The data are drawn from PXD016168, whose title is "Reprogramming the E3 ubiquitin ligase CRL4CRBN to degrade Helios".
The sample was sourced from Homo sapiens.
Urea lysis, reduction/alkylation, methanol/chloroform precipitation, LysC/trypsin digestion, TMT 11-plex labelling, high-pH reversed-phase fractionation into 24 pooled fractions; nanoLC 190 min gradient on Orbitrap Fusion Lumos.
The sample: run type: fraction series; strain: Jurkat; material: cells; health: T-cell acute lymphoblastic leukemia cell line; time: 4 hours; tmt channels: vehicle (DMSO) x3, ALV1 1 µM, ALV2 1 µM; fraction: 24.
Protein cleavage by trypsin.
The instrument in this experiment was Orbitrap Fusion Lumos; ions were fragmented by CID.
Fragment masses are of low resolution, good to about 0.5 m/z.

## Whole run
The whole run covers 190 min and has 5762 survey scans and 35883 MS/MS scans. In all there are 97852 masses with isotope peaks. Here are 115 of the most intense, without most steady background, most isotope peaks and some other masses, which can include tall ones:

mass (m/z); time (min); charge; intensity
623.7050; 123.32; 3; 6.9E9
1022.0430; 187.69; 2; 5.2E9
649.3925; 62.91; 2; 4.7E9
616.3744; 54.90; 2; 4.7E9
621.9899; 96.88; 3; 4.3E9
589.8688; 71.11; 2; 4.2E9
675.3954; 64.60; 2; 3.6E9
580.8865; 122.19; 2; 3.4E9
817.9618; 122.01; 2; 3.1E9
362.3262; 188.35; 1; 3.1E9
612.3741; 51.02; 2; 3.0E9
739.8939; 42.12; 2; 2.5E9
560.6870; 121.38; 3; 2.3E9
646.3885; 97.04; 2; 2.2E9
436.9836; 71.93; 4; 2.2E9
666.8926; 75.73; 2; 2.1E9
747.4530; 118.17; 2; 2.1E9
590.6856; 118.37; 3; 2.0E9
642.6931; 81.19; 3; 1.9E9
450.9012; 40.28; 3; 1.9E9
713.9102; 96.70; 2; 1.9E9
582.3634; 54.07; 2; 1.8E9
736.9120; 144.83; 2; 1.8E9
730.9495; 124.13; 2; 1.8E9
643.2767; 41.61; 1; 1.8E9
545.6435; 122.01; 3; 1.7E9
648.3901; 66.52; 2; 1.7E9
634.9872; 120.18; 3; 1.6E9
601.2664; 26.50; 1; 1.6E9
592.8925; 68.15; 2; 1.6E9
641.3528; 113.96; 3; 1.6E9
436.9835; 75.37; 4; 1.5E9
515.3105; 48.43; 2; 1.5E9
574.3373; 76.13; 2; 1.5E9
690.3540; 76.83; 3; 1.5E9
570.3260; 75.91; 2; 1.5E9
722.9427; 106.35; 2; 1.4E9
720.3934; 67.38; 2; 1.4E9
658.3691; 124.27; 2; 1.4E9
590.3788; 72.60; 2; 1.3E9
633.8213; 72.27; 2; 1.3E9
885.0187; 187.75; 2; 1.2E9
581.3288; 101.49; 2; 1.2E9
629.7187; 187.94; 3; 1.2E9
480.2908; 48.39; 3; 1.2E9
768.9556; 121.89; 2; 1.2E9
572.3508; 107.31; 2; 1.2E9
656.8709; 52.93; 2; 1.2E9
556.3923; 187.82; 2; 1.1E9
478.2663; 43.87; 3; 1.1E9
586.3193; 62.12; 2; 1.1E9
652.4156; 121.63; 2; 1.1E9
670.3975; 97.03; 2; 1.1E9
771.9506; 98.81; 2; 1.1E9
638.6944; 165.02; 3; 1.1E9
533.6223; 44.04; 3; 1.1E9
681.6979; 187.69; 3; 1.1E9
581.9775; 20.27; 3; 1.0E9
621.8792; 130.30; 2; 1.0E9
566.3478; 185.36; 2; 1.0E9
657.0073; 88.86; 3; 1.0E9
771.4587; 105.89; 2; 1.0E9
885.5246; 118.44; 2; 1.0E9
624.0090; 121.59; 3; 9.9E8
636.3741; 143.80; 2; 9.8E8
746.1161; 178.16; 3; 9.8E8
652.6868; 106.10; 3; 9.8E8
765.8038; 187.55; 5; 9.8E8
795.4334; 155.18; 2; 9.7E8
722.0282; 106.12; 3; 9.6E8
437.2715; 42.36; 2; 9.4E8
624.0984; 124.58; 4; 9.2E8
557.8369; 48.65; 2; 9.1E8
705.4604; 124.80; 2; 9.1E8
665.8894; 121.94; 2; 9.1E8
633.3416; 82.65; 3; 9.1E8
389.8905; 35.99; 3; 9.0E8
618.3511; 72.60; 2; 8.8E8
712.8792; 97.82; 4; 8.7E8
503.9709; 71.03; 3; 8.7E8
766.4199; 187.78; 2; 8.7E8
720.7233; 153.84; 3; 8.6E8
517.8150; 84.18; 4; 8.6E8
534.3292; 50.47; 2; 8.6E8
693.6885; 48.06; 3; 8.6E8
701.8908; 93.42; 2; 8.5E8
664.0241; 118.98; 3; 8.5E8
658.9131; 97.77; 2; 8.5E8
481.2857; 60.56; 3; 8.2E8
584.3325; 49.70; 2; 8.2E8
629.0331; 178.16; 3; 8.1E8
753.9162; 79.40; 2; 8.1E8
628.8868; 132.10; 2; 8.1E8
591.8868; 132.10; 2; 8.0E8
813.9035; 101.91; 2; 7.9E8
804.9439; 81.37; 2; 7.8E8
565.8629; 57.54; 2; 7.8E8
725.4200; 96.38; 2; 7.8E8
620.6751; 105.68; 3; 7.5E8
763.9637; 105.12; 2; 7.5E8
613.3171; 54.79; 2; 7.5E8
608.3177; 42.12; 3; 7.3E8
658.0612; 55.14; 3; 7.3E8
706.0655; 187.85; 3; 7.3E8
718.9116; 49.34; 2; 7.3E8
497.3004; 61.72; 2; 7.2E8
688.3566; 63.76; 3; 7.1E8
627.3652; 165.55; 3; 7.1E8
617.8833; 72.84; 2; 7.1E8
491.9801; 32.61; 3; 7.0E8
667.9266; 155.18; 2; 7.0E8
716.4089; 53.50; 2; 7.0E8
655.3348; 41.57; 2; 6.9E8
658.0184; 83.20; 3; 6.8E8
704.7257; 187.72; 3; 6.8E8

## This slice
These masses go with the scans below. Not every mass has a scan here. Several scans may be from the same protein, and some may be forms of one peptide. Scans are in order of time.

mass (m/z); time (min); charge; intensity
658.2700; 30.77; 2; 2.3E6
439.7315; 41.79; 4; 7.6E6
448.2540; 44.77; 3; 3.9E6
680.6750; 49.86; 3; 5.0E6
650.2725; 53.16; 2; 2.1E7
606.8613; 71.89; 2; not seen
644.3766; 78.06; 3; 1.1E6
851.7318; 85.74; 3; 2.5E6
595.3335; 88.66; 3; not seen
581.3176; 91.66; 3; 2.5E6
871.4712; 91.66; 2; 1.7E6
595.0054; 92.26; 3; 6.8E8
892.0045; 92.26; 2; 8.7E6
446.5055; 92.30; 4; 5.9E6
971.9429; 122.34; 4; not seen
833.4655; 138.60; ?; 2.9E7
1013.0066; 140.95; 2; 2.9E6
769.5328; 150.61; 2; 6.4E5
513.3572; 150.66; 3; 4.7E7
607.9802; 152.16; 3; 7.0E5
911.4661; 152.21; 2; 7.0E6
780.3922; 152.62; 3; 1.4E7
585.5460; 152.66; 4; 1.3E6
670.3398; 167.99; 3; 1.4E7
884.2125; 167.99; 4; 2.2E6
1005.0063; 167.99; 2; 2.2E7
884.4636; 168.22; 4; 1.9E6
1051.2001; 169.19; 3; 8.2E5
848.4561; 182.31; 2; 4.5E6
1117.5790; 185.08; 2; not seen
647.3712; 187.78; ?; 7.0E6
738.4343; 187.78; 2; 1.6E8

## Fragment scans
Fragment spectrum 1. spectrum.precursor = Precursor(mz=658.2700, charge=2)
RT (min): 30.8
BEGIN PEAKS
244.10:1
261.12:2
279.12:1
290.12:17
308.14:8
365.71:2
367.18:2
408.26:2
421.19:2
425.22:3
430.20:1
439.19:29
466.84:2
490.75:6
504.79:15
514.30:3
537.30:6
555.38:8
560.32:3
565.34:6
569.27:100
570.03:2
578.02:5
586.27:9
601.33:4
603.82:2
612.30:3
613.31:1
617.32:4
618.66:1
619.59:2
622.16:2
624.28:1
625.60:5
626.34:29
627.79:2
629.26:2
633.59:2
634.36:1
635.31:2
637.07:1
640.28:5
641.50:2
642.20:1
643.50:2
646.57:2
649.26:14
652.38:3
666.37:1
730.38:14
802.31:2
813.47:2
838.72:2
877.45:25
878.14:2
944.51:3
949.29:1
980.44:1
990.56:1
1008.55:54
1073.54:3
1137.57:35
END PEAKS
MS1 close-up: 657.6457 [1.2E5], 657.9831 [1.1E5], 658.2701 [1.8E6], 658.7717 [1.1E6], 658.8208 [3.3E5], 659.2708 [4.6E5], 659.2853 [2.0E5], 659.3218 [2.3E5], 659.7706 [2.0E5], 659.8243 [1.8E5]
Identified fragments:
308.14	y2 +EC(cam)
439.19	y3 +M
586.27	y4 +F
367.18	b1 +(tmt)-H
514.30	b2 +M(ox)
601.33	b3 +S
730.38	b4 +E
365.71	b4^2
877.45	b5 +F
1008.55	b6 +M
504.79	b6^2
1137.57	b7 +E
569.27	b7^2
290.12	y2-H2O
649.26	prec-H2O^2
Peptide matches: {"(tmt)-HM(ox)SEFMEC(cam)": "secure, 99%"}
From: Proteasome subunit alpha type-1 (PSMA1, P25786)

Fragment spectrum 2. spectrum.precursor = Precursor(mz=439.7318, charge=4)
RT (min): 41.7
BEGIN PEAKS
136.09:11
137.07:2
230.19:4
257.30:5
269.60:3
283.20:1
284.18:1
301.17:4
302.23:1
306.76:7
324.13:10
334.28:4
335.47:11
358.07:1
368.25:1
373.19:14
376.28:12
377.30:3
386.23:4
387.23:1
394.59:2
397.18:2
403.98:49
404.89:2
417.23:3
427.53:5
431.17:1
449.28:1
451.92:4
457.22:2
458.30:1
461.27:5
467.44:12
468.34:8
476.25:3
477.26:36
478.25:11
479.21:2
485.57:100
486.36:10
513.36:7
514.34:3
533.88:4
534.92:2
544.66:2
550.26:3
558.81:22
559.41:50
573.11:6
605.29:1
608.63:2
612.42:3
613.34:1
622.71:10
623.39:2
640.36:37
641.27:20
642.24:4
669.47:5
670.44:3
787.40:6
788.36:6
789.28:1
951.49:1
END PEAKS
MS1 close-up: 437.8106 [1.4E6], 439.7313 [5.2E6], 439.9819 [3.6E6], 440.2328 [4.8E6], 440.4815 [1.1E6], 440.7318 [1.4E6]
Identified fragments:
376.28	y1 +K(tmt)
513.36	y2 +H
257.30	y2^2
306.76	y3^2 +V
669.47	y4 +G
335.47	y4^2
403.98	y5^2 +H
485.57	y6^2 +Y
324.13	y6^3
558.81	y7^2 +F
373.19	y7^3
477.26	b2 +(tmt)-SC(cam)
787.40	b4 +YF
622.71	b8^2
640.36	b3 or y8^2
136.09	Y immonium
377.30	y1+i
478.25	b2+i
Peptide matches: {"(tmt)-SC(cam)YFYHGVHK(tmt)": "secure, 99%"}
From: Fanconi anemia group J protein (BRIP1, Q9BX63)

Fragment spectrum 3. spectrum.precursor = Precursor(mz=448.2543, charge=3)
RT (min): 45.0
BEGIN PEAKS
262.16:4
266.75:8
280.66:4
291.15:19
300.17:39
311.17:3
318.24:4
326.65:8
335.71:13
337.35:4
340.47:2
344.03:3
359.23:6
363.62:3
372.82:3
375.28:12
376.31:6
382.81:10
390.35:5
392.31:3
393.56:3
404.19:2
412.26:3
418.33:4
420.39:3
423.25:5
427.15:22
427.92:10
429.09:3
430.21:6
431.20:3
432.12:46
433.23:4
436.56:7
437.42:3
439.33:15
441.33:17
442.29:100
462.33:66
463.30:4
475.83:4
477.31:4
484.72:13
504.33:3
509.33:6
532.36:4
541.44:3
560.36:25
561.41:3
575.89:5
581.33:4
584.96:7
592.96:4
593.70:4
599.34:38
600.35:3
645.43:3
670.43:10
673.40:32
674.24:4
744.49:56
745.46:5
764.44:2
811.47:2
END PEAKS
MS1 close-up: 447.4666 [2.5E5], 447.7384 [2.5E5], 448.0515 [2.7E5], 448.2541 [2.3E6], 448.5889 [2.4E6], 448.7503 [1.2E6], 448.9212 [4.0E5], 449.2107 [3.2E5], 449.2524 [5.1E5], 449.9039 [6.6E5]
Identified fragments:
262.16	y2 +SR
375.28	y3 +L
462.33	y4 +S
599.34	y5 +H
300.17	y5^2
670.43	y6 +A
335.71	y6^2
392.31	y7^2 +L
477.31	y9^2 +LG
390.35	b1 +(tmt)-C(cam)
560.36	b3 +LG
673.40	b4 +L
744.49	b5 +A
441.33	b6^2 +H
484.72	b7^2 +S
291.15	y5-H2O^2
442.29	prec-H2O^3
463.30	y4+i
561.41	b3+i
600.35	y5+i
674.24	b4+i
745.46	b5+i
Peptide matches: {"(tmt)-C(cam)LGLAHSLSR": "secure, 99%"}
From: Nucleolar protein 58 (NOP58, Q9Y2X3)

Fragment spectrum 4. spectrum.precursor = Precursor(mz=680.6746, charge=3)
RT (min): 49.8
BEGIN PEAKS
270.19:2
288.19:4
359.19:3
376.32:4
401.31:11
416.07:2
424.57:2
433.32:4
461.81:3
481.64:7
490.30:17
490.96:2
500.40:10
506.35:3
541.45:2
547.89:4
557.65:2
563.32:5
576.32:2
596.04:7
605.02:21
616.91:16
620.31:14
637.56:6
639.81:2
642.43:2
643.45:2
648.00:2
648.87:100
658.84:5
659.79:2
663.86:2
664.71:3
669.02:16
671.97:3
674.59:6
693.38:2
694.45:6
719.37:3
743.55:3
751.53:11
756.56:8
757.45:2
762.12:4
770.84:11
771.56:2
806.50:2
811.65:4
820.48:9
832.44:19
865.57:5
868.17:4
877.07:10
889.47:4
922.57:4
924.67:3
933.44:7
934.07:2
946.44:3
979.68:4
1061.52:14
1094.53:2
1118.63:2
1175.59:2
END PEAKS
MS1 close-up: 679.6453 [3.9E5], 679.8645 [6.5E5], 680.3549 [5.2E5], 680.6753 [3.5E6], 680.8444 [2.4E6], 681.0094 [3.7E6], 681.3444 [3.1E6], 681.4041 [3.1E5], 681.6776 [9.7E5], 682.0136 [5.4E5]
Identified fragments:
288.19	y2 +LR
401.31	y3 +I
500.40	y4 +V
637.56	y5 +H
694.45	y6 +G
751.53	y7 +G
376.32	y7^2
865.57	y8 +N
433.32	y8^2
922.57	y9 +G
461.81	y9^2
979.68	y10 +G
490.30	y10^2
1094.53	y11 +D
547.89	y11^2
576.32	y12^2 +G
605.02	y13^2 +G
506.35	b2 +(tmt)-EF
563.32	b3 +G
620.31	b4 +G
832.44	b6 +PD
889.47	b7 +G
946.44	b8 +G
1061.52	b9 +D
1118.63	b10 +G
1175.59	b11 +G
770.84	b15^2
820.48	b16^2 +V
877.07	b17^2 +I
933.44	b18^2 +L
270.19	y2-H2O
Peptide matches: {"(tmt)-EFGGPDGGDGGNGGHVILR": "secure, 99%"}
From: Mitochondrial ribosome-associated GTPase 2 (MTG2, Q9H4K7)

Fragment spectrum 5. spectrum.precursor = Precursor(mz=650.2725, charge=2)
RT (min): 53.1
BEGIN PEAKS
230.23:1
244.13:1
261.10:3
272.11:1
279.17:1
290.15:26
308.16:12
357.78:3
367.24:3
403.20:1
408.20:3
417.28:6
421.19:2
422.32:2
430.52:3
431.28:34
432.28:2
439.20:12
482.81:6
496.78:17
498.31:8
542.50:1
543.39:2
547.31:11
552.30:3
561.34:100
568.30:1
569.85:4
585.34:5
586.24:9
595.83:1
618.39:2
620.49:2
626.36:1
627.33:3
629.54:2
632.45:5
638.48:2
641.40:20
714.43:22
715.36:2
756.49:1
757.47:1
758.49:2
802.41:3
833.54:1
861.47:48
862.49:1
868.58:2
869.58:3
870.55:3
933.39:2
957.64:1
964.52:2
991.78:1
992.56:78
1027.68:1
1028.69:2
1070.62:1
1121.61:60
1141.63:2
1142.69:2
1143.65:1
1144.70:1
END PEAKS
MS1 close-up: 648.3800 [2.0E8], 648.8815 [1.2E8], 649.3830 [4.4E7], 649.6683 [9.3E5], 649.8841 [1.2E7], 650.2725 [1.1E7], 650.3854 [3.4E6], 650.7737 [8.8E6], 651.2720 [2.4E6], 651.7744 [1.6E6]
Compared with scan 1, this peptide measures about 15.99 Da lighter. Recurring here: scan 1's b1, y2, y3 and y4. Moved by the same mass, divided by the ion's charge: scan 1's b2 to 498.31, b3 to 585.34, b4 to 714.43, b4^2 to 357.78, b5 to 861.47.
Identified fragments:
308.16	y2 +EC(cam)
439.20	y3 +M
586.24	y4 +F
802.41	y6 +SE
933.39	y7 +M
367.24	b1 +(tmt)-H
498.31	b2 +M
585.34	b3 +S
714.43	b4 +E
357.78	b4^2
861.47	b5 +F
431.28	b5^2
992.56	b6 +M
496.78	b6^2
1121.61	b7 +E
561.34	b7^2
290.15	y2-H2O
421.19	y3-H2O
964.52	a6
641.40	prec-H2O^2
862.49	b5+i
Peptide matches: {"(tmt)-HMSEFMEC(cam)": "secure, 99%"}
From: Proteasome subunit alpha type-1 (PSMA1, P25786)

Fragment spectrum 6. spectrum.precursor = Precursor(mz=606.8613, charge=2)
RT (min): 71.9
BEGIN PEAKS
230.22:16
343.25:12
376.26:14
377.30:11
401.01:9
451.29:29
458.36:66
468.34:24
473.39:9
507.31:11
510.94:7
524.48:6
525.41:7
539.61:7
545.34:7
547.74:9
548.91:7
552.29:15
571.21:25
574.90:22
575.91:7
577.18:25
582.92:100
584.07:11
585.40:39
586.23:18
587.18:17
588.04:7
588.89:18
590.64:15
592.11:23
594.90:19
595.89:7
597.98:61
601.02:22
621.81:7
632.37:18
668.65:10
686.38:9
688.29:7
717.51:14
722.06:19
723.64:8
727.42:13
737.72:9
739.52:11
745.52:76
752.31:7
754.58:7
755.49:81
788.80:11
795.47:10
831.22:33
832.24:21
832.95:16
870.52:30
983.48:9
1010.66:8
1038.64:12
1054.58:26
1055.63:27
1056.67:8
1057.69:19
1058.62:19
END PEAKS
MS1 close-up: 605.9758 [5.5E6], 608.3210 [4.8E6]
Identified fragments:
468.34	y4
755.49	y7 +SSL
870.52	y8 +D
343.25	b1 +(tmt)-L
458.36	b2 +D
545.34	b3 +S
632.37	b4 +S
745.52	b5 +L
1038.64	b8 +PPV
451.29	y4-NH3
727.42	b5-H2O
717.51	a5
1010.66	a8
597.98	prec-H2O^2
Peptide matches: {"(tmt)-LDSSLPPVR": "secure, 99%"}
From: Telomere length regulation protein TEL2 homolog (TELO2, Q9Y4R8)

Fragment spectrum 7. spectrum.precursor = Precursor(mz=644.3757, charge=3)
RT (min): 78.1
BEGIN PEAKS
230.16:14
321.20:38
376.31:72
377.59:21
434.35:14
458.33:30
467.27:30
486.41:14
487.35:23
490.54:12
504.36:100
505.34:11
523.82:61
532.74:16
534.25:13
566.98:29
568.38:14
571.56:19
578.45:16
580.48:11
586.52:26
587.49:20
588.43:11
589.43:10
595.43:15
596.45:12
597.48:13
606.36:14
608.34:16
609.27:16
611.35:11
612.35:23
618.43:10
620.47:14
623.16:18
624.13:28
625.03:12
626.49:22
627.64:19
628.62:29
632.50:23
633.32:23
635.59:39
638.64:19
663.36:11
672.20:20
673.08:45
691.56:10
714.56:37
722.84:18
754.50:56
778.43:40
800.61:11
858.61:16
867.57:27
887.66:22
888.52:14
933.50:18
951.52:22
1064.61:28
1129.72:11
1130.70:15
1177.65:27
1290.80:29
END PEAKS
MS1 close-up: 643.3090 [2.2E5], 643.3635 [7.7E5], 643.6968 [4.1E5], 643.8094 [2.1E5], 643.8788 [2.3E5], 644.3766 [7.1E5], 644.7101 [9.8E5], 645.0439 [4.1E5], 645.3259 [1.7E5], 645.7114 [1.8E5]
Identified fragments:
376.31	y1 +K(tmt)
504.36	y2 +Q
321.20	y3^2 +H
754.50	y4 +I
867.57	y5 +I
951.52	b7
1064.61	b8 +L
1177.65	b9 +I
1290.80	b10 +I
714.56	b11^2 +H
778.43	b12^2 +Q
487.35	y2-NH3
933.50	b7-H2O
467.27	b7-H2O^2
523.82	b8-H2O^2
580.48	b9-H2O^2
434.35	b2 or y5^2
638.64	prec-H2O^3
505.34	y2+i
Peptide matches: {"(tmt)-GFSQNSTLIIHQK(tmt)": "secure, 99%"}
From: Zinc finger protein 175 (ZNF175, Q9Y473)

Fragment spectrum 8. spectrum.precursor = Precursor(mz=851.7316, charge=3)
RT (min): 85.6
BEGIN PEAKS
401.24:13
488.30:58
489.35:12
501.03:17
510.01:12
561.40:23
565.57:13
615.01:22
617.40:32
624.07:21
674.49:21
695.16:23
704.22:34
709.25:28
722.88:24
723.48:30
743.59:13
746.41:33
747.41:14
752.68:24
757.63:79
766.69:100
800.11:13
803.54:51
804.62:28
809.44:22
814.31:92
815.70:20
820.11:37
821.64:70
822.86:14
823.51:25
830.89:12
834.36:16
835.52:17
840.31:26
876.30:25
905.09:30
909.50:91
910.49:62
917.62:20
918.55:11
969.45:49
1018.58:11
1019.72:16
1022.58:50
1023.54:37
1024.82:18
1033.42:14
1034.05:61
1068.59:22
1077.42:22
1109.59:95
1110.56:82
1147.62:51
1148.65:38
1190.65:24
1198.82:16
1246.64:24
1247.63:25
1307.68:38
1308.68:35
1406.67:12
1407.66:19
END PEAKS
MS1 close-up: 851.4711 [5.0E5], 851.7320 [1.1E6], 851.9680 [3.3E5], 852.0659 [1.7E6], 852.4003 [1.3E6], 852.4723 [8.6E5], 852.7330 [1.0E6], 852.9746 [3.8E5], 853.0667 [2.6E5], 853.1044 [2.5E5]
Identified fragments:
401.24	y3 +PER
488.30	y4 +S
617.40	y5 +E
746.41	y6 +E
909.50	y7 +Y
1022.58	y8 +I
1109.59	y9 +S
1246.64	y10 +H
624.07	y10^2
1406.67	y11 +C(cam)
704.22	y11^2
876.30	y14^2 +NTE
561.40	b3 +(tmt)-SLM
674.49	b4 +L
803.54	b5 +E
917.62	b6 +N
1018.58	b7 +T
510.01	b7^2
1147.62	b8 +E
1307.68	b9 +C(cam)
722.88	b10^2 +H
766.69	b11^2 +S
969.45	b14^2 +IYE
1033.42	b15^2 +E
1077.42	b16^2 +S
615.01	y10-H2O^2
489.35	y4+i
747.41	y6+i
804.62	b5+i
910.49	y7+i
918.55	b6+i
1023.54	y8+i
1110.56	y9+i
1148.65	b8+i
1308.68	b9+i
Peptide matches: {"(tmt)-SLMLENTEC(cam)HSIYEESPER": "secure, 99%"}
From: WD repeat-containing protein 47 (WDR47, O94967)

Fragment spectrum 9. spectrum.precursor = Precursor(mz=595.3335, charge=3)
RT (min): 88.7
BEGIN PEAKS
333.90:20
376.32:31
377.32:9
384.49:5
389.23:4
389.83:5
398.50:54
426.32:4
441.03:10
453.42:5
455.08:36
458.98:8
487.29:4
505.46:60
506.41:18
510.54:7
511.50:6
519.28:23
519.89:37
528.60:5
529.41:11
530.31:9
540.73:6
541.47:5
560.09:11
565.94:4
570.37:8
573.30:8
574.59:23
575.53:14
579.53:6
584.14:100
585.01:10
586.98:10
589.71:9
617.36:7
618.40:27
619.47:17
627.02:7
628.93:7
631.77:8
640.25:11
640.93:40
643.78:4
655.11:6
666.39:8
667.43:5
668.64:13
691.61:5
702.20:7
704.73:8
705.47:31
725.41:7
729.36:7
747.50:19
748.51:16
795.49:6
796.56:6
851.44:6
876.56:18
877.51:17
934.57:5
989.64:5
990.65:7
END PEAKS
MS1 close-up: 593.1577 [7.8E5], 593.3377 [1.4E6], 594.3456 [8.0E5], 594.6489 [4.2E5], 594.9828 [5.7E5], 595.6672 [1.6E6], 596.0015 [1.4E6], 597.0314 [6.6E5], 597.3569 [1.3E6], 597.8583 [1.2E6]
Identified fragments:
376.32	y1 +K(tmt)
505.46	y2 +E
618.40	y3 +L
747.50	y4 +E
876.56	y5 +E
989.64	y6 +I
560.09	y7^2 +E
529.41	b3 +(tmt)-ALN(deam)
666.39	b4 +H
333.90	b4^2
795.49	b5 +E
398.50	b5^2
455.08	b6^2 +I
519.28	b7^2 +E
584.14	b8^2 +E
640.25	b9^2 +L
589.71	prec-H2O^3
377.32	y1+i
506.41	y2+i
Peptide matches: {"(tmt)-ALN(deam)HEIEELEK(tmt)": "probable, 90%"}
From: Structural maintenance of chromosomes protein 2 (SMC2, O95347)

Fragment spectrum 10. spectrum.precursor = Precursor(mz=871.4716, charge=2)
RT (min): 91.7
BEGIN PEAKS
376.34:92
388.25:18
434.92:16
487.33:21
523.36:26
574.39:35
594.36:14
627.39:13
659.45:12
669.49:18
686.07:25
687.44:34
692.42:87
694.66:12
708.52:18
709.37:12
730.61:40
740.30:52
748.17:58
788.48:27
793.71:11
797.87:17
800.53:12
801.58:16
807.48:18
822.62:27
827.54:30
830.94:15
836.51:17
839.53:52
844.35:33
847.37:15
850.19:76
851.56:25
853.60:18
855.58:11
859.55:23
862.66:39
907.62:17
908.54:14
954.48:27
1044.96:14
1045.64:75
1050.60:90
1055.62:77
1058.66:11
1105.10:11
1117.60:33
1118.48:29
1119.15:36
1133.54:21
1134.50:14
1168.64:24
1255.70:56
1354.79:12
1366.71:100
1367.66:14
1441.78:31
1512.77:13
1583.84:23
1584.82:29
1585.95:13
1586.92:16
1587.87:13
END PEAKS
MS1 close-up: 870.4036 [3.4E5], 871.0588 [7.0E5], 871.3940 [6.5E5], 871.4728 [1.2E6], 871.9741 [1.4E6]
Identified fragments:
376.34	y1 +K(tmt)
692.42	y4 +NSD
807.48	y5 +D
954.48	y6 +F
1055.62	y7 +T
1168.64	y8 +I
1255.70	y9 +S
1354.79	y10 +V
1441.78	y11 +S
388.25	b2 +(tmt)-AS
487.33	b3 +V
574.39	b4 +S
687.44	b5 +I
788.48	b6 +T
1050.60	b8 +FD
1366.71	b11 +NSD
669.49	b5-H2O
659.45	a5
907.62	a7
862.66	prec-H2O^2
1367.66	b11+i
Peptide matches: {"(tmt)-ASVSITFDNSDK(tmt)": "secure, 99%"}
From: Structural maintenance of chromosomes protein 2 (SMC2, O95347)

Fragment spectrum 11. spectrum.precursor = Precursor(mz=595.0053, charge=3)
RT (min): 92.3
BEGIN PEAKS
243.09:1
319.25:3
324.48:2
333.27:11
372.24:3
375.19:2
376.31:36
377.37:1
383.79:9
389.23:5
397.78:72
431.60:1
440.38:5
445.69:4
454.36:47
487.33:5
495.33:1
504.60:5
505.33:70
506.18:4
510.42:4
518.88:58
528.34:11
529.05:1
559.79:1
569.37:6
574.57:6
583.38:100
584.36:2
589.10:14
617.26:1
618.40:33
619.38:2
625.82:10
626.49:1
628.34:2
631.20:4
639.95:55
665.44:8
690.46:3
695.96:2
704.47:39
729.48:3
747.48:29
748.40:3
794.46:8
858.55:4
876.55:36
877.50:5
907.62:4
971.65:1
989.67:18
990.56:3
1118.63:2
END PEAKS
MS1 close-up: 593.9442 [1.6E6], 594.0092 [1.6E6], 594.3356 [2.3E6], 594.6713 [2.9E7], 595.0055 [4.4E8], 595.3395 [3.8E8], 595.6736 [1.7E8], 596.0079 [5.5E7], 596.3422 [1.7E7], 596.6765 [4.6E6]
Against scan 9, the neutral mass is about 0.98 Da lighter. Shared peaks include that scan's b7^2, b9^2, y1, y2, y3, y4, y5 and y6.
Identified fragments:
376.31	y1 +K(tmt)
505.33	y2 +E
618.40	y3 +L
747.48	y4 +E
876.55	y5 +E
989.67	y6 +I
1118.63	y7 +E
628.34	y8^2 +H
528.34	b3 +(tmt)-ALN
665.44	b4 +H
333.27	b4^2
794.46	b5 +E
397.78	b5^2
907.62	b6 +I
454.36	b6^2
518.88	b7^2 +E
583.38	b8^2 +E
639.95	b9^2 +L
704.47	b10^2 +E
487.33	y2-H2O
729.48	y4-H2O
858.55	y5-H2O
589.10	prec-H2O^3
377.37	y1+i
506.18	y2+i
748.40	y4+i
877.50	y5+i
990.56	y6+i
Peptide matches: {"(tmt)-ALNHEIEELEK(tmt)": "secure, 99%"}
From: Structural maintenance of chromosomes protein 2 (SMC2, O95347)

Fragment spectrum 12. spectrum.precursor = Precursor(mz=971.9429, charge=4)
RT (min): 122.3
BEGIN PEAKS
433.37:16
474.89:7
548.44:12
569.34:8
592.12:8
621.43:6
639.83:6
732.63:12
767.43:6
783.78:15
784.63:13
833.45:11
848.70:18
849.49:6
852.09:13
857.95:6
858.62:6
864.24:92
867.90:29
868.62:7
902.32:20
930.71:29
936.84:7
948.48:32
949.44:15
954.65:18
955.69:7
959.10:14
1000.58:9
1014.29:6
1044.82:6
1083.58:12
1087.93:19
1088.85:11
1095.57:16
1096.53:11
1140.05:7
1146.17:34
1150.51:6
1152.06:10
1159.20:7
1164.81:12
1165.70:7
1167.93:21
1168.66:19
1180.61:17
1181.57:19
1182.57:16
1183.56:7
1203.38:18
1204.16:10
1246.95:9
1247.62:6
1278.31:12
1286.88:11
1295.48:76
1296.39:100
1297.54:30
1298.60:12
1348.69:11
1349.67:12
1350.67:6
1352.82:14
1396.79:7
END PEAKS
Identified fragments:
433.37	y2 +GK(tmt)
621.43	y4 +ST
848.70	y14^2
1087.93	y18^2
1167.93	y19^2 +C(cam)
1203.38	y20^2 +A
1246.95	y21^2 +S
1295.48	y22^2 +P
864.24	y22^3
833.45	b6
948.48	b7 +D
1095.57	b8 +F
548.44	b8^2
949.44	b7+i
1096.53	b8+i
Peptide matches: {"(tmt)-SGNDTEDFSNPSAC(cam)SDIYGESISSHFTESTGK(tmt)": "probable, 90%"}
From: Coiled-coil domain-containing protein R3HCC1L (R3HCC1L, Q7Z5L2)

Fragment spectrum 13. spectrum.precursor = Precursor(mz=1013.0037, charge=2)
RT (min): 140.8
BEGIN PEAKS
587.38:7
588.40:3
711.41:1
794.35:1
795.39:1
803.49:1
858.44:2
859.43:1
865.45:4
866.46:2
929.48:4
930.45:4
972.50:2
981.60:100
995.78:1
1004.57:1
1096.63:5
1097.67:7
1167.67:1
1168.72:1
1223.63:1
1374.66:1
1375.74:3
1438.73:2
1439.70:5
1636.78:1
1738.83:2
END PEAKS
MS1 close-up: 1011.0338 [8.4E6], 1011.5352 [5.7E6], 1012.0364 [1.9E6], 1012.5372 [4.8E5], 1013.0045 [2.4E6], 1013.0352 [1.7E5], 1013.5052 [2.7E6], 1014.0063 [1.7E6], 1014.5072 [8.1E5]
Identified fragments:
587.38	y5
803.49	y7 +TD
1096.63	y10 +PPV
711.41	b4
858.44	b5 +M(ox)
929.48	b6 +A
1438.73	b11
981.60	y9-H2O
588.40	y5+i
859.43	b5+i
Peptide matches: {"(tmt)-C(cam)SSFM(ox)APPVTDLGELR": "probable, 90%"}
From: Oxygen-dependent coproporphyrinogen-III oxidase, mitochondrial (CPOX, P36551)

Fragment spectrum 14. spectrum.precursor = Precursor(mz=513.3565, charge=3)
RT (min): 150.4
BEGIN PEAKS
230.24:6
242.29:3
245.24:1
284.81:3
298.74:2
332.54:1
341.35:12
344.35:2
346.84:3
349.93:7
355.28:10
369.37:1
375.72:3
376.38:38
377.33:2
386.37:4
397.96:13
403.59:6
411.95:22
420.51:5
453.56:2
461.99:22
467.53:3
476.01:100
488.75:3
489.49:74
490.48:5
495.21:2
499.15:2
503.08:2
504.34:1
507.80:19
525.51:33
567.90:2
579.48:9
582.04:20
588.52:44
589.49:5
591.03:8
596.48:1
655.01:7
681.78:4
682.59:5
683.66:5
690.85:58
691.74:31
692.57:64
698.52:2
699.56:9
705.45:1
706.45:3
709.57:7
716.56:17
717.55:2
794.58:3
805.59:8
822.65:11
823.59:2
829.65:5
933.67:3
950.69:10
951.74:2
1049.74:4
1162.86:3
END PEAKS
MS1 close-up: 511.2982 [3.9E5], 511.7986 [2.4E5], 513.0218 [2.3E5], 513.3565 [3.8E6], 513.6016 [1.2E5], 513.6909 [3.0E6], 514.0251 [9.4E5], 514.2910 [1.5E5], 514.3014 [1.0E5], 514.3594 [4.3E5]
Identified fragments:
376.38	y1 +K(tmt)
489.49	y2 +L
588.52	y3 +V
716.56	y4 +Q
829.65	y5 +L
386.37	b1 +(tmt)-R
242.29	b2^2 +P
596.48	b3 +L
298.74	b3^2
709.57	b4 +L
355.28	b4^2
822.65	b5 +L
411.95	b5^2
950.69	b6 +Q
476.01	b6^2
1049.74	b7 +V
525.51	b7^2
1162.86	b8 +L
582.04	b8^2
699.56	y4-NH3
579.48	b3-NH3
805.59	b5-NH3
933.67	b6-NH3
507.80	prec-H2O^3
377.33	y1+i
490.48	y2+i
589.49	y3+i
717.55	y4+i
823.59	b5+i
951.74	b6+i
Peptide matches: {"(tmt)-RPLLLQVLK(tmt)": "secure, 99%"}
From: Telomere length regulation protein TEL2 homolog (TELO2, Q9Y4R8)

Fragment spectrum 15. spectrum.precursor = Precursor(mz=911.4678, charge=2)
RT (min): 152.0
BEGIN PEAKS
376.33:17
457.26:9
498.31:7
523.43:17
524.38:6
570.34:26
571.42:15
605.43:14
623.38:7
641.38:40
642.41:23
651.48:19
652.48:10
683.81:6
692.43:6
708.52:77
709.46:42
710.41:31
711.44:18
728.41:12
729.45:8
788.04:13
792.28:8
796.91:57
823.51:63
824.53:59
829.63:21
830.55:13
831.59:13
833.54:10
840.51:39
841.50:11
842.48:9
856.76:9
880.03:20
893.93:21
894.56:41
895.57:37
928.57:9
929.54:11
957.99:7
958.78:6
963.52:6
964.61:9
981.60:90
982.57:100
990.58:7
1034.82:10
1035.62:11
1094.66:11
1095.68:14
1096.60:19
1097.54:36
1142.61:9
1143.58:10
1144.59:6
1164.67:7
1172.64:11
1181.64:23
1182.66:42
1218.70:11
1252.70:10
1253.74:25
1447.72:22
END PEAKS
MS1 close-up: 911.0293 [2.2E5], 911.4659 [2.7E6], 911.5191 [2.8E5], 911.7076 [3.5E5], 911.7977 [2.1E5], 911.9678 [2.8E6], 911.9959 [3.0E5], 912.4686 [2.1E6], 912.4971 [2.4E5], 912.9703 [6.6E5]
Identified fragments:
376.33	y1 +K(tmt)
523.43	y2 +M(ox)
651.48	y3 +Q
708.52	y4 +G
894.56	y5 +W
981.60	y6 +S
1094.66	y7 +L
1181.64	y8 +S
1252.70	y9 +A
796.91	y12^2 +PEI
457.26	b4
570.34	b5 +I
641.38	b6 +A
728.41	b7 +S
928.57	b9 +LS
963.52	y6-H2O
964.61	y6-NH3
1164.67	y8-NH3
623.38	b6-H2O
823.51	b8-H2O
1096.60	b10-H2O
524.38	y2+i
652.48	y3+i
709.46	y4+i
Peptide matches: {"(ac)-TSPEIASLSWGQM(ox)K(tmt)": "secure, 99%"}
From: Mth938 domain-containing protein (AAMDC, Q9H7C9)

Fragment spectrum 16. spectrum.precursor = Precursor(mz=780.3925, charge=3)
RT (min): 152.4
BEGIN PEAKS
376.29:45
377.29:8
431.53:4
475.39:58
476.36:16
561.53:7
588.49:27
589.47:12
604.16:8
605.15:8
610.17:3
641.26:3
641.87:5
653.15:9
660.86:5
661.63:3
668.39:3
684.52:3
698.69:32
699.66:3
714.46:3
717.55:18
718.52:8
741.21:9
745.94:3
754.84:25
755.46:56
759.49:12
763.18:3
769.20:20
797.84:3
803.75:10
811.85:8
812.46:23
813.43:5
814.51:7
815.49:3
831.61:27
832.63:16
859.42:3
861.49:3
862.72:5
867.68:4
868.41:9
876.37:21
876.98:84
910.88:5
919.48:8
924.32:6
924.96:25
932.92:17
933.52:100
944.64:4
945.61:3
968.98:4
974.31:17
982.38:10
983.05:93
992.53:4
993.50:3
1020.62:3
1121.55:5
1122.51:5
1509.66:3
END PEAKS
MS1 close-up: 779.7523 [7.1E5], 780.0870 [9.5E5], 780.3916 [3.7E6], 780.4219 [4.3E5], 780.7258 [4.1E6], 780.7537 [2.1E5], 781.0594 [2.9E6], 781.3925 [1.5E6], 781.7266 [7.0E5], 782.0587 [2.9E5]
Compared with scan 5, the neutral mass is about 1039.63 Da heavier. Recurring here: that scan's b4, b5, b6, b7 and b7^2.
Identified fragments:
376.29	y1 +K(tmt)
475.39	y2 +V
588.49	y3 +L
717.55	y4 +E
831.61	y5 +N
944.64	y6 +L
610.17	y8^2 +C(cam)N
714.46	b4
861.49	b5 +F
992.53	b6 +M
1121.55	b7 +E
561.53	b7^2
641.26	b8^2 +C(cam)
698.69	b9^2 +N
754.84	b10^2 +L
811.85	b11^2 +N
876.37	b12^2 +E
932.92	b13^2 +L
982.38	b14^2 +V
814.51	y5-NH3
745.94	b10-H2O^2
377.29	y1+i
476.36	y2+i
589.47	y3+i
718.52	y4+i
815.49	y5-NH3+i
832.63	y5+i
945.61	y6+i
1122.51	b7+i
Peptide matches: {"(tmt)-HMSEFMEC(cam)NLNELVK(tmt)": "secure, 99%"}
From: Proteasome subunit alpha type-1 (PSMA1, P25786)

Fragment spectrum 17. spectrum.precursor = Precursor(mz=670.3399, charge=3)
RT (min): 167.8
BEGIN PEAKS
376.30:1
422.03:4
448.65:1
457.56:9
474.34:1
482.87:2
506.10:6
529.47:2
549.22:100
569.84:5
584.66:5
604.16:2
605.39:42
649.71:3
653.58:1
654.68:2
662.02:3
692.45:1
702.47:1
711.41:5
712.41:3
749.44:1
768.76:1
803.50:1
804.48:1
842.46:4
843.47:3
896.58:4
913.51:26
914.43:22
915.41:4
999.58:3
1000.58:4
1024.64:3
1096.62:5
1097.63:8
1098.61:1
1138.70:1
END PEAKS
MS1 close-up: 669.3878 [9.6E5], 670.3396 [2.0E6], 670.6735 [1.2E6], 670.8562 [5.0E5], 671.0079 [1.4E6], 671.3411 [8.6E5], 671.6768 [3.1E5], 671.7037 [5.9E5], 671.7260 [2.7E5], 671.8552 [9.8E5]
Relative to scan 13, the neutral mass is about 15.99 Da lighter. Shared peaks include that scan's b4, y7 and y10. Shifted by that mass: scan 13's b5 to 842.46, b6 to 913.51.
Identified fragments:
474.34	y4
702.47	y6 +DL
803.50	y7 +T
999.58	y9 +PV
1096.62	y10 +P
549.22	y10^2
584.66	y11^2 +A
711.41	b4
842.46	b5 +M
913.51	b6 +A
457.56	b6^2
712.41	b4+i
Peptide matches: {"(tmt)-C(cam)SSFMAPPVTDLGELR": "probable, 90%"}
From: Oxygen-dependent coproporphyrinogen-III oxidase, mitochondrial (CPOX, P36551)

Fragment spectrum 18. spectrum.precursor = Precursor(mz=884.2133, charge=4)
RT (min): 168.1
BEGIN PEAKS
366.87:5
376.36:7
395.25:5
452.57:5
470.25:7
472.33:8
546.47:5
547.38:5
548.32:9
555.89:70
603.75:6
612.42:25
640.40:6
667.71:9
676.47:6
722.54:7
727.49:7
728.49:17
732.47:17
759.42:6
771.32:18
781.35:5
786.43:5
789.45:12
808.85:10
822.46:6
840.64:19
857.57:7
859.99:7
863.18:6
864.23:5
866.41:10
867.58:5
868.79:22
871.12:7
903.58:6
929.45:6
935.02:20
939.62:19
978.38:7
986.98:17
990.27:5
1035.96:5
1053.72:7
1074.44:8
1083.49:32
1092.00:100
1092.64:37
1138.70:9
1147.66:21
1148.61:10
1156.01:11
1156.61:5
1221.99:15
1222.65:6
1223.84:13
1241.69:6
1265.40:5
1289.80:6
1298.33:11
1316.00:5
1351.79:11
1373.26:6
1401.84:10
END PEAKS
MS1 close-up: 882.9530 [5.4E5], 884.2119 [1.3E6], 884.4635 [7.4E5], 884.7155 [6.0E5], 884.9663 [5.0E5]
Identified fragments:
376.36	y1 +K(tmt)
548.32	y3 +GD
732.47	y5 +PS
366.87	y5^2
789.45	y6 +G
395.25	y6^2
1092.64	y9 +STN(deam)
986.98	y17^2
1092.00	y19^2 +PL
728.49	y19^3
1156.01	y20^2 +Q
771.32	y20^3
808.85	y21^3 +L
1298.33	y23^2 +NG
472.33	b2 +(tmt)-EL
640.40	b4 +PA
727.49	b5 +S
840.64	b6 +L
939.62	b7 +V
1053.72	b8 +N
555.89	b9^2 +G
1223.84	b10 +L
1351.79	b11 +Q
1221.99	b21^2
1265.40	b22^2 +S
1373.26	b24^2 +TN(deam)
1401.84	b25^2 +G
1222.65	y10-NH3
929.45	y16-H2O^2
612.42	a4 or b10^2
1083.49	y19-H2O^2 or y19-NH3^2
Peptide matches: {"(tmt)-ELPASLVNGLQPLPAHQENGFSTN(deam)GPSGDK(tmt)": "uncertain, 55%", "(tmt)-ELPASLVNGLQPLPAHQEN(deam)GFSTNGPSGDK(tmt)": "outside chance, 25%"}
From: MAP7 domain-containing protein 1 (MAP7D1, Q3KQU3), if the peptide is right

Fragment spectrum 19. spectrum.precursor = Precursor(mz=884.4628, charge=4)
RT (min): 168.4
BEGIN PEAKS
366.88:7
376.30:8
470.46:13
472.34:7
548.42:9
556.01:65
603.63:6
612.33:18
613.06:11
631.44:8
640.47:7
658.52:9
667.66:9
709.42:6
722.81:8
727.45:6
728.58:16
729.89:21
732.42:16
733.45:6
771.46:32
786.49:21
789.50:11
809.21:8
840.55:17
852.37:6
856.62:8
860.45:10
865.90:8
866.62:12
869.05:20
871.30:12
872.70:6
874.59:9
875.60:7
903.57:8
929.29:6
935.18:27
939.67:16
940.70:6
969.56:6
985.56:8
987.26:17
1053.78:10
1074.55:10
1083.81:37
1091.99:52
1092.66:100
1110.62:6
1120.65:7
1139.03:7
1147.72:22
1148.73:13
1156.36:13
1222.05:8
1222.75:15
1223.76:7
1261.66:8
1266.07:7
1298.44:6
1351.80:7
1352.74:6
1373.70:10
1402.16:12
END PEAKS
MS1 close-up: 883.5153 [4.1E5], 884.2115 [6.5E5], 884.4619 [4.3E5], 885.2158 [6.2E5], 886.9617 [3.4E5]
Identified fragments:
376.30	y1 +K(tmt)
548.42	y3 +GD
732.42	y5 +PS
366.88	y5^2
789.50	y6 +G
1092.66	y9 +STN(deam)
987.26	y17^2
658.52	y17^3
1091.99	y19^2 +PL
728.58	y19^3
1156.36	y20^2 +Q
1298.44	y23^2 +NGL
472.34	b2 +(tmt)-EL
640.47	b4 +PA
727.45	b5 +S
840.55	b6 +L
939.67	b7 +V
470.46	b7^2
556.01	b9^2 +NG
1351.80	b11 +LQ
1373.70	b24^2
1402.16	b25^2 +G
1074.55	y9-H2O
709.42	b5-H2O
856.62	b15-H2O^2
771.46	y20^3 or y6-H2O
865.90	b15^2 or y23^3
1053.78	b18-H2O^2 or b8
733.45	y5+i
940.70	b7+i
1352.74	b11+i
Peptide matches: {"(tmt)-ELPASLVNGLQPLPAHQENGFSTN(deam)GPSGDK(tmt) with an M+1 precursor": "uncertain, 50%", "(tmt)-ELPASLVNGLQPLPAHQEN(deam)GFSTNGPSGDK(tmt) with an M+1 precursor": "outside chance, 35%"}
From: MAP7 domain-containing protein 1 (MAP7D1, Q3KQU3)

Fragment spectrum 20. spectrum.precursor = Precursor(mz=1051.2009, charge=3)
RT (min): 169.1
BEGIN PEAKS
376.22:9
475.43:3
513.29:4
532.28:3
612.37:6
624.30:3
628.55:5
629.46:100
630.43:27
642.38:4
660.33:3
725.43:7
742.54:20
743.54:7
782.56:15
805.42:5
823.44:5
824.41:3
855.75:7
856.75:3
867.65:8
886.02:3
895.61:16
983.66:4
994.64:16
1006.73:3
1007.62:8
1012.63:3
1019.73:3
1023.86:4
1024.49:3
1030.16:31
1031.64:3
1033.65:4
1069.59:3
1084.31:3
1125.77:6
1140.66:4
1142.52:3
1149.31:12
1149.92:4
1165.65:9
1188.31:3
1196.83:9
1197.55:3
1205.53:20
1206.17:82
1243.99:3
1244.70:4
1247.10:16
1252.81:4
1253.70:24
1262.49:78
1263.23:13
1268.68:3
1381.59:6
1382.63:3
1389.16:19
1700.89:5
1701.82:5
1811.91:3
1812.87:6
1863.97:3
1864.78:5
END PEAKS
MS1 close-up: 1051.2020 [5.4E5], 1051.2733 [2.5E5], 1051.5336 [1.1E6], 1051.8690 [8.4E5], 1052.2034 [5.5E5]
Identified fragments:
376.22	y1 +K(tmt)
475.43	y2 +V
532.28	y3 +G
629.46	y4 +P
742.54	y5 +L
855.75	y6 +L
983.66	y7 +Q
886.02	y14^2
1247.10	y21^2
660.33	b7
823.44	b8 +Y
1024.49	b11 +GGS
1268.68	b13 +DE
1381.59	b14 +L
1811.91	b18
1149.31	b22^2
1205.53	b23^2 +L
1262.49	b24^2 +L
1389.16	b27^2 +PGV
612.37	y4-NH3
725.43	y5-NH3
642.38	b7-H2O
805.42	b8-H2O
1196.83	b23-H2O^2
630.43	y4+i
743.54	y5+i
824.41	b8+i
856.75	y6+i
1382.63	b14+i
Peptide matches: {"SSVGETVYGGSDELSDDITQQQLLPGVK(tmt)": "secure, 99%"}
From: Transcription elongation factor SPT5 (SUPT5H, O00267)

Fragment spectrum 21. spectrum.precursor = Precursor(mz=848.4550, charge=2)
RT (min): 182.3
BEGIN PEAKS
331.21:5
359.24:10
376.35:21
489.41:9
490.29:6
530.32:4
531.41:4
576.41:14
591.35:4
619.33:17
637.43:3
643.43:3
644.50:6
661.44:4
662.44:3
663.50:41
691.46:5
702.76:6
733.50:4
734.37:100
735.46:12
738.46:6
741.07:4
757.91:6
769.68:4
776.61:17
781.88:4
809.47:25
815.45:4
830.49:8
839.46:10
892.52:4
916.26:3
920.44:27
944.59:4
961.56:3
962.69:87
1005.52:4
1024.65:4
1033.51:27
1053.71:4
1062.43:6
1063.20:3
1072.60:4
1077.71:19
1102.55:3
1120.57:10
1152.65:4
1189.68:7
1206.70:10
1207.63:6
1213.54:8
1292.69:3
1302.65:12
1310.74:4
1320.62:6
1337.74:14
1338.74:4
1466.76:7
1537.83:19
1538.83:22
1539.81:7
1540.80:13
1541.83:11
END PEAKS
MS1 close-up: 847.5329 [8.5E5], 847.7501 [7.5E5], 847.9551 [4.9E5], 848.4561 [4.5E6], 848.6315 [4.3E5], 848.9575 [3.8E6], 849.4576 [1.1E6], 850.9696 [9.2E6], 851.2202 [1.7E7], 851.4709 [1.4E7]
Identified fragments:
376.35	y1 +K(tmt)
489.41	y2 +L
576.41	y3 +S
663.50	y4 +S
776.61	y5 +I
962.69	y6 +W
1077.71	y7 +D
1206.70	y8 +E
1337.74	y9 +M
359.24	b1 +(tmt)-E
490.29	b2 +M
619.33	b3 +E
734.37	b4 +D
920.44	b5 +W
1033.51	b6 +I
1120.57	b7 +S
1207.63	b8 +S
944.59	y6-H2O
1102.55	b7-H2O
1302.65	b9-H2O
331.21	a1
591.35	a3
892.52	a5
1005.52	a6
1292.69	a9
839.46	prec-H2O^2
735.46	b4+i
1338.74	y9+i
Peptide matches: {"(tmt)-EMEDWISSLK(tmt)": "secure, 99%"}
From: Diacylglycerol kinase eta (DGKH, Q86XP1)

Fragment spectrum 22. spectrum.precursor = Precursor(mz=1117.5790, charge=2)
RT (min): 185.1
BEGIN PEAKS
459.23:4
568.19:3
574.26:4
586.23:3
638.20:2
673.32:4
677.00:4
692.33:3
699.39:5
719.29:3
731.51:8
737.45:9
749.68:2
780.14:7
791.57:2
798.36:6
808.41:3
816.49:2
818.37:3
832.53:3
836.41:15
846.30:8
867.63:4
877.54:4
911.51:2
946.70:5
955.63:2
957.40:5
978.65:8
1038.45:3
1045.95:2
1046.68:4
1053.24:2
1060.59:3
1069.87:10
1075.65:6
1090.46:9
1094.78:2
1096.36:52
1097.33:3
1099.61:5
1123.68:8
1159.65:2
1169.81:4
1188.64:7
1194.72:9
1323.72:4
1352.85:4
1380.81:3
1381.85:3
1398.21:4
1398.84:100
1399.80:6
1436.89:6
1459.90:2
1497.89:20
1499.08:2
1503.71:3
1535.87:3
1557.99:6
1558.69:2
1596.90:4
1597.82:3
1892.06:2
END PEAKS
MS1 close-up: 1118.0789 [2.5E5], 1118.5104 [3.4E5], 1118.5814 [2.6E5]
Identified fragments:
731.51	y4
832.53	y5 +T
946.70	y6 +N
1075.65	y7 +E
1188.64	y8 +I
1398.84	y10 +PI
1497.89	y11 +V
749.68	y11^2
1596.90	y12 +V
978.65	y15^2 +DML
638.20	b5
737.45	b6 +V
836.41	b7 +V
1046.68	b9 +PI
1159.65	b10 +I
1503.71	b13 +ENT
1380.81	y10-H2O
719.29	b6-H2O
818.37	b7-H2O
808.41	a7
1399.80	y10+i
1499.08	y11+i
1597.82	y12+i
Peptide matches: {"YDDMLVVPIIENTPEEK(tmt)": "secure, 99%"}
From: Methylthioribulose-1-phosphate dehydratase (APIP, Q96GX9)

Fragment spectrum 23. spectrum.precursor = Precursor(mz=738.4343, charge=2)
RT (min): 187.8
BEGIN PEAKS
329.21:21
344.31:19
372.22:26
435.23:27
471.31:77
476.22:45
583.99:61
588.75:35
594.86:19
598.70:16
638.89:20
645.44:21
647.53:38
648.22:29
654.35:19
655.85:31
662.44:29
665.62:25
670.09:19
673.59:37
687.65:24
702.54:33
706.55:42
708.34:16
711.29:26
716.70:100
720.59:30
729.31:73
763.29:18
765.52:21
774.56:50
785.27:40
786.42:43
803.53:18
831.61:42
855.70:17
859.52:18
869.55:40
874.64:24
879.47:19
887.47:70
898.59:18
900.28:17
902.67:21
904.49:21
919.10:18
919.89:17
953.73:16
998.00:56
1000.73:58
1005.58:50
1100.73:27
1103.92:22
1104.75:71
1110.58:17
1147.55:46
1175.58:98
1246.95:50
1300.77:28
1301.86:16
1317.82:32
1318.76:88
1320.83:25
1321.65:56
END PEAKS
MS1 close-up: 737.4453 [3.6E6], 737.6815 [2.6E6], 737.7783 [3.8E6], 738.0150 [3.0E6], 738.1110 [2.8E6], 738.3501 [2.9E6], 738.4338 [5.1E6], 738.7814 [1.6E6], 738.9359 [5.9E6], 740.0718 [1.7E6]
Identified fragments:
329.21	y3 +PGR
476.22	y4 +F
702.54	y6 +LL
803.53	y7 +T
874.64	y8 +A
1005.58	y9 +M
1104.75	y10 +V
1175.58	y11 +A
588.75	y11^2
372.22	b2 +(tmt)-AA
471.31	b3 +V
673.59	b5 +MA
774.56	b6 +T
887.47	b7 +L
1000.73	b8 +L
1147.55	b9 +F
869.55	b7-H2O
344.31	a2
645.44	a5
729.31	prec-H2O^2
Peptide matches: {"(tmt)-AAVMATLLFPGR": "secure, 99%"}
From: Methylthioribulose-1-phosphate dehydratase (APIP, Q96GX9)

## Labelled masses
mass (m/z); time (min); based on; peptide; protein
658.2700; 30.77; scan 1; (tmt)-HM(ox)SEFMEC(cam); PSMA1
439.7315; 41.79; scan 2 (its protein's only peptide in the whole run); (tmt)-SC(cam)YFYHGVHK(tmt); BRIP1 (rests on one peptide)
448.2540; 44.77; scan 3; (tmt)-C(cam)LGLAHSLSR; NOP58
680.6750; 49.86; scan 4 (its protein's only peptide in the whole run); (tmt)-EFGGPDGGDGGNGGHVILR; MTG2 (rests on one peptide)
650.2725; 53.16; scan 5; (tmt)-HMSEFMEC(cam); PSMA1
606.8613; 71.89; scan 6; (tmt)-LDSSLPPVR; TELO2
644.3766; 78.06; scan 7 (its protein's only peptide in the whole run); (tmt)-GFSQNSTLIIHQK(tmt); ZNF175 (rests on one peptide)
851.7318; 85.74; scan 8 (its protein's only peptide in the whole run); (tmt)-SLMLENTEC(cam)HSIYEESPER; WDR47 (rests on one peptide)
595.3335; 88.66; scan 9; (tmt)-ALN(deam)HEIEELEK(tmt); SMC2
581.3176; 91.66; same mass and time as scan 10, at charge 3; (tmt)-ASVSITFDNSDK(tmt); SMC2
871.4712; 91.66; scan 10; (tmt)-ASVSITFDNSDK(tmt); SMC2
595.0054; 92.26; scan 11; (tmt)-ALNHEIEELEK(tmt); SMC2
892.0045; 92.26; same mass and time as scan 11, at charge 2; (tmt)-ALNHEIEELEK(tmt); SMC2
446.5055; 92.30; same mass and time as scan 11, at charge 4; (tmt)-ALNHEIEELEK(tmt); SMC2
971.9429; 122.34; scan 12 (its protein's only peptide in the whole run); (tmt)-SGNDTEDFSNPSAC(cam)SDIYGESISSHFTESTGK(tmt); R3HCC1L (rests on one peptide)
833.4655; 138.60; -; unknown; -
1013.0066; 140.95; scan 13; (tmt)-C(cam)SSFM(ox)APPVTDLGELR; CPOX
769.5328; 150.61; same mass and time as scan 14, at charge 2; (tmt)-RPLLLQVLK(tmt); TELO2
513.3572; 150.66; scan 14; (tmt)-RPLLLQVLK(tmt); TELO2
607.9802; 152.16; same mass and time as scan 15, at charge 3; (ac)-TSPEIASLSWGQM(ox)K(tmt); AAMDC
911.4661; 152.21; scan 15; (ac)-TSPEIASLSWGQM(ox)K(tmt); AAMDC
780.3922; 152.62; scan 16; (tmt)-HMSEFMEC(cam)NLNELVK(tmt); PSMA1
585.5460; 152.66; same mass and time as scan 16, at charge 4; (tmt)-HMSEFMEC(cam)NLNELVK(tmt); PSMA1
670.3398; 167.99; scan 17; (tmt)-C(cam)SSFMAPPVTDLGELR; CPOX
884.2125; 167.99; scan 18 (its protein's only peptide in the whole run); (tmt)-ELPASLVNGLQPLPAHQENGFSTN(deam)GPSGDK(tmt) (uncertain); MAP7D1, if the peptide is right (rests on one peptide)
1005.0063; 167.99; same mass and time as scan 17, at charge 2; (tmt)-C(cam)SSFMAPPVTDLGELR; CPOX
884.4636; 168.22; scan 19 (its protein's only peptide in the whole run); (tmt)-ELPASLVNGLQPLPAHQENGFSTN(deam)GPSGDK(tmt) with an M+1 precursor (uncertain); MAP7D1 (rests on one peptide)
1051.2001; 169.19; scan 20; SSVGETVYGGSDELSDDITQQQLLPGVK(tmt); SUPT5H
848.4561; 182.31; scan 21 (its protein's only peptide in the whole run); (tmt)-EMEDWISSLK(tmt); DGKH (rests on one peptide)
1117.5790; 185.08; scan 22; YDDMLVVPIIENTPEEK(tmt); APIP
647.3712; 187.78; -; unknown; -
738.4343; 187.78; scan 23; (tmt)-AAVMATLLFPGR; APIP

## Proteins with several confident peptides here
- Scans 1, 5 and 16: 2 peptides of Proteasome subunit alpha type-1 (PSMA1, P25786). These scans cover residues 175-189 of its 263 residues.
- Scans 6 and 14: 2 peptides of Telomere length regulation protein TEL2 homolog (TELO2, Q9Y4R8). These scans cover residues 329-337 and 395-403 of its 837 residues.
- Scans 9, 10 and 11: 2 peptides of Structural maintenance of chromosomes protein 2 (SMC2, O95347). These scans cover residues 77-88 and 276-286 of its 1197 residues.
- Scans 22 and 23: 2 peptides of Methylthioribulose-1-phosphate dehydratase (APIP, Q96GX9). These scans cover residues 120-131 and 155-171 of its 242 residues.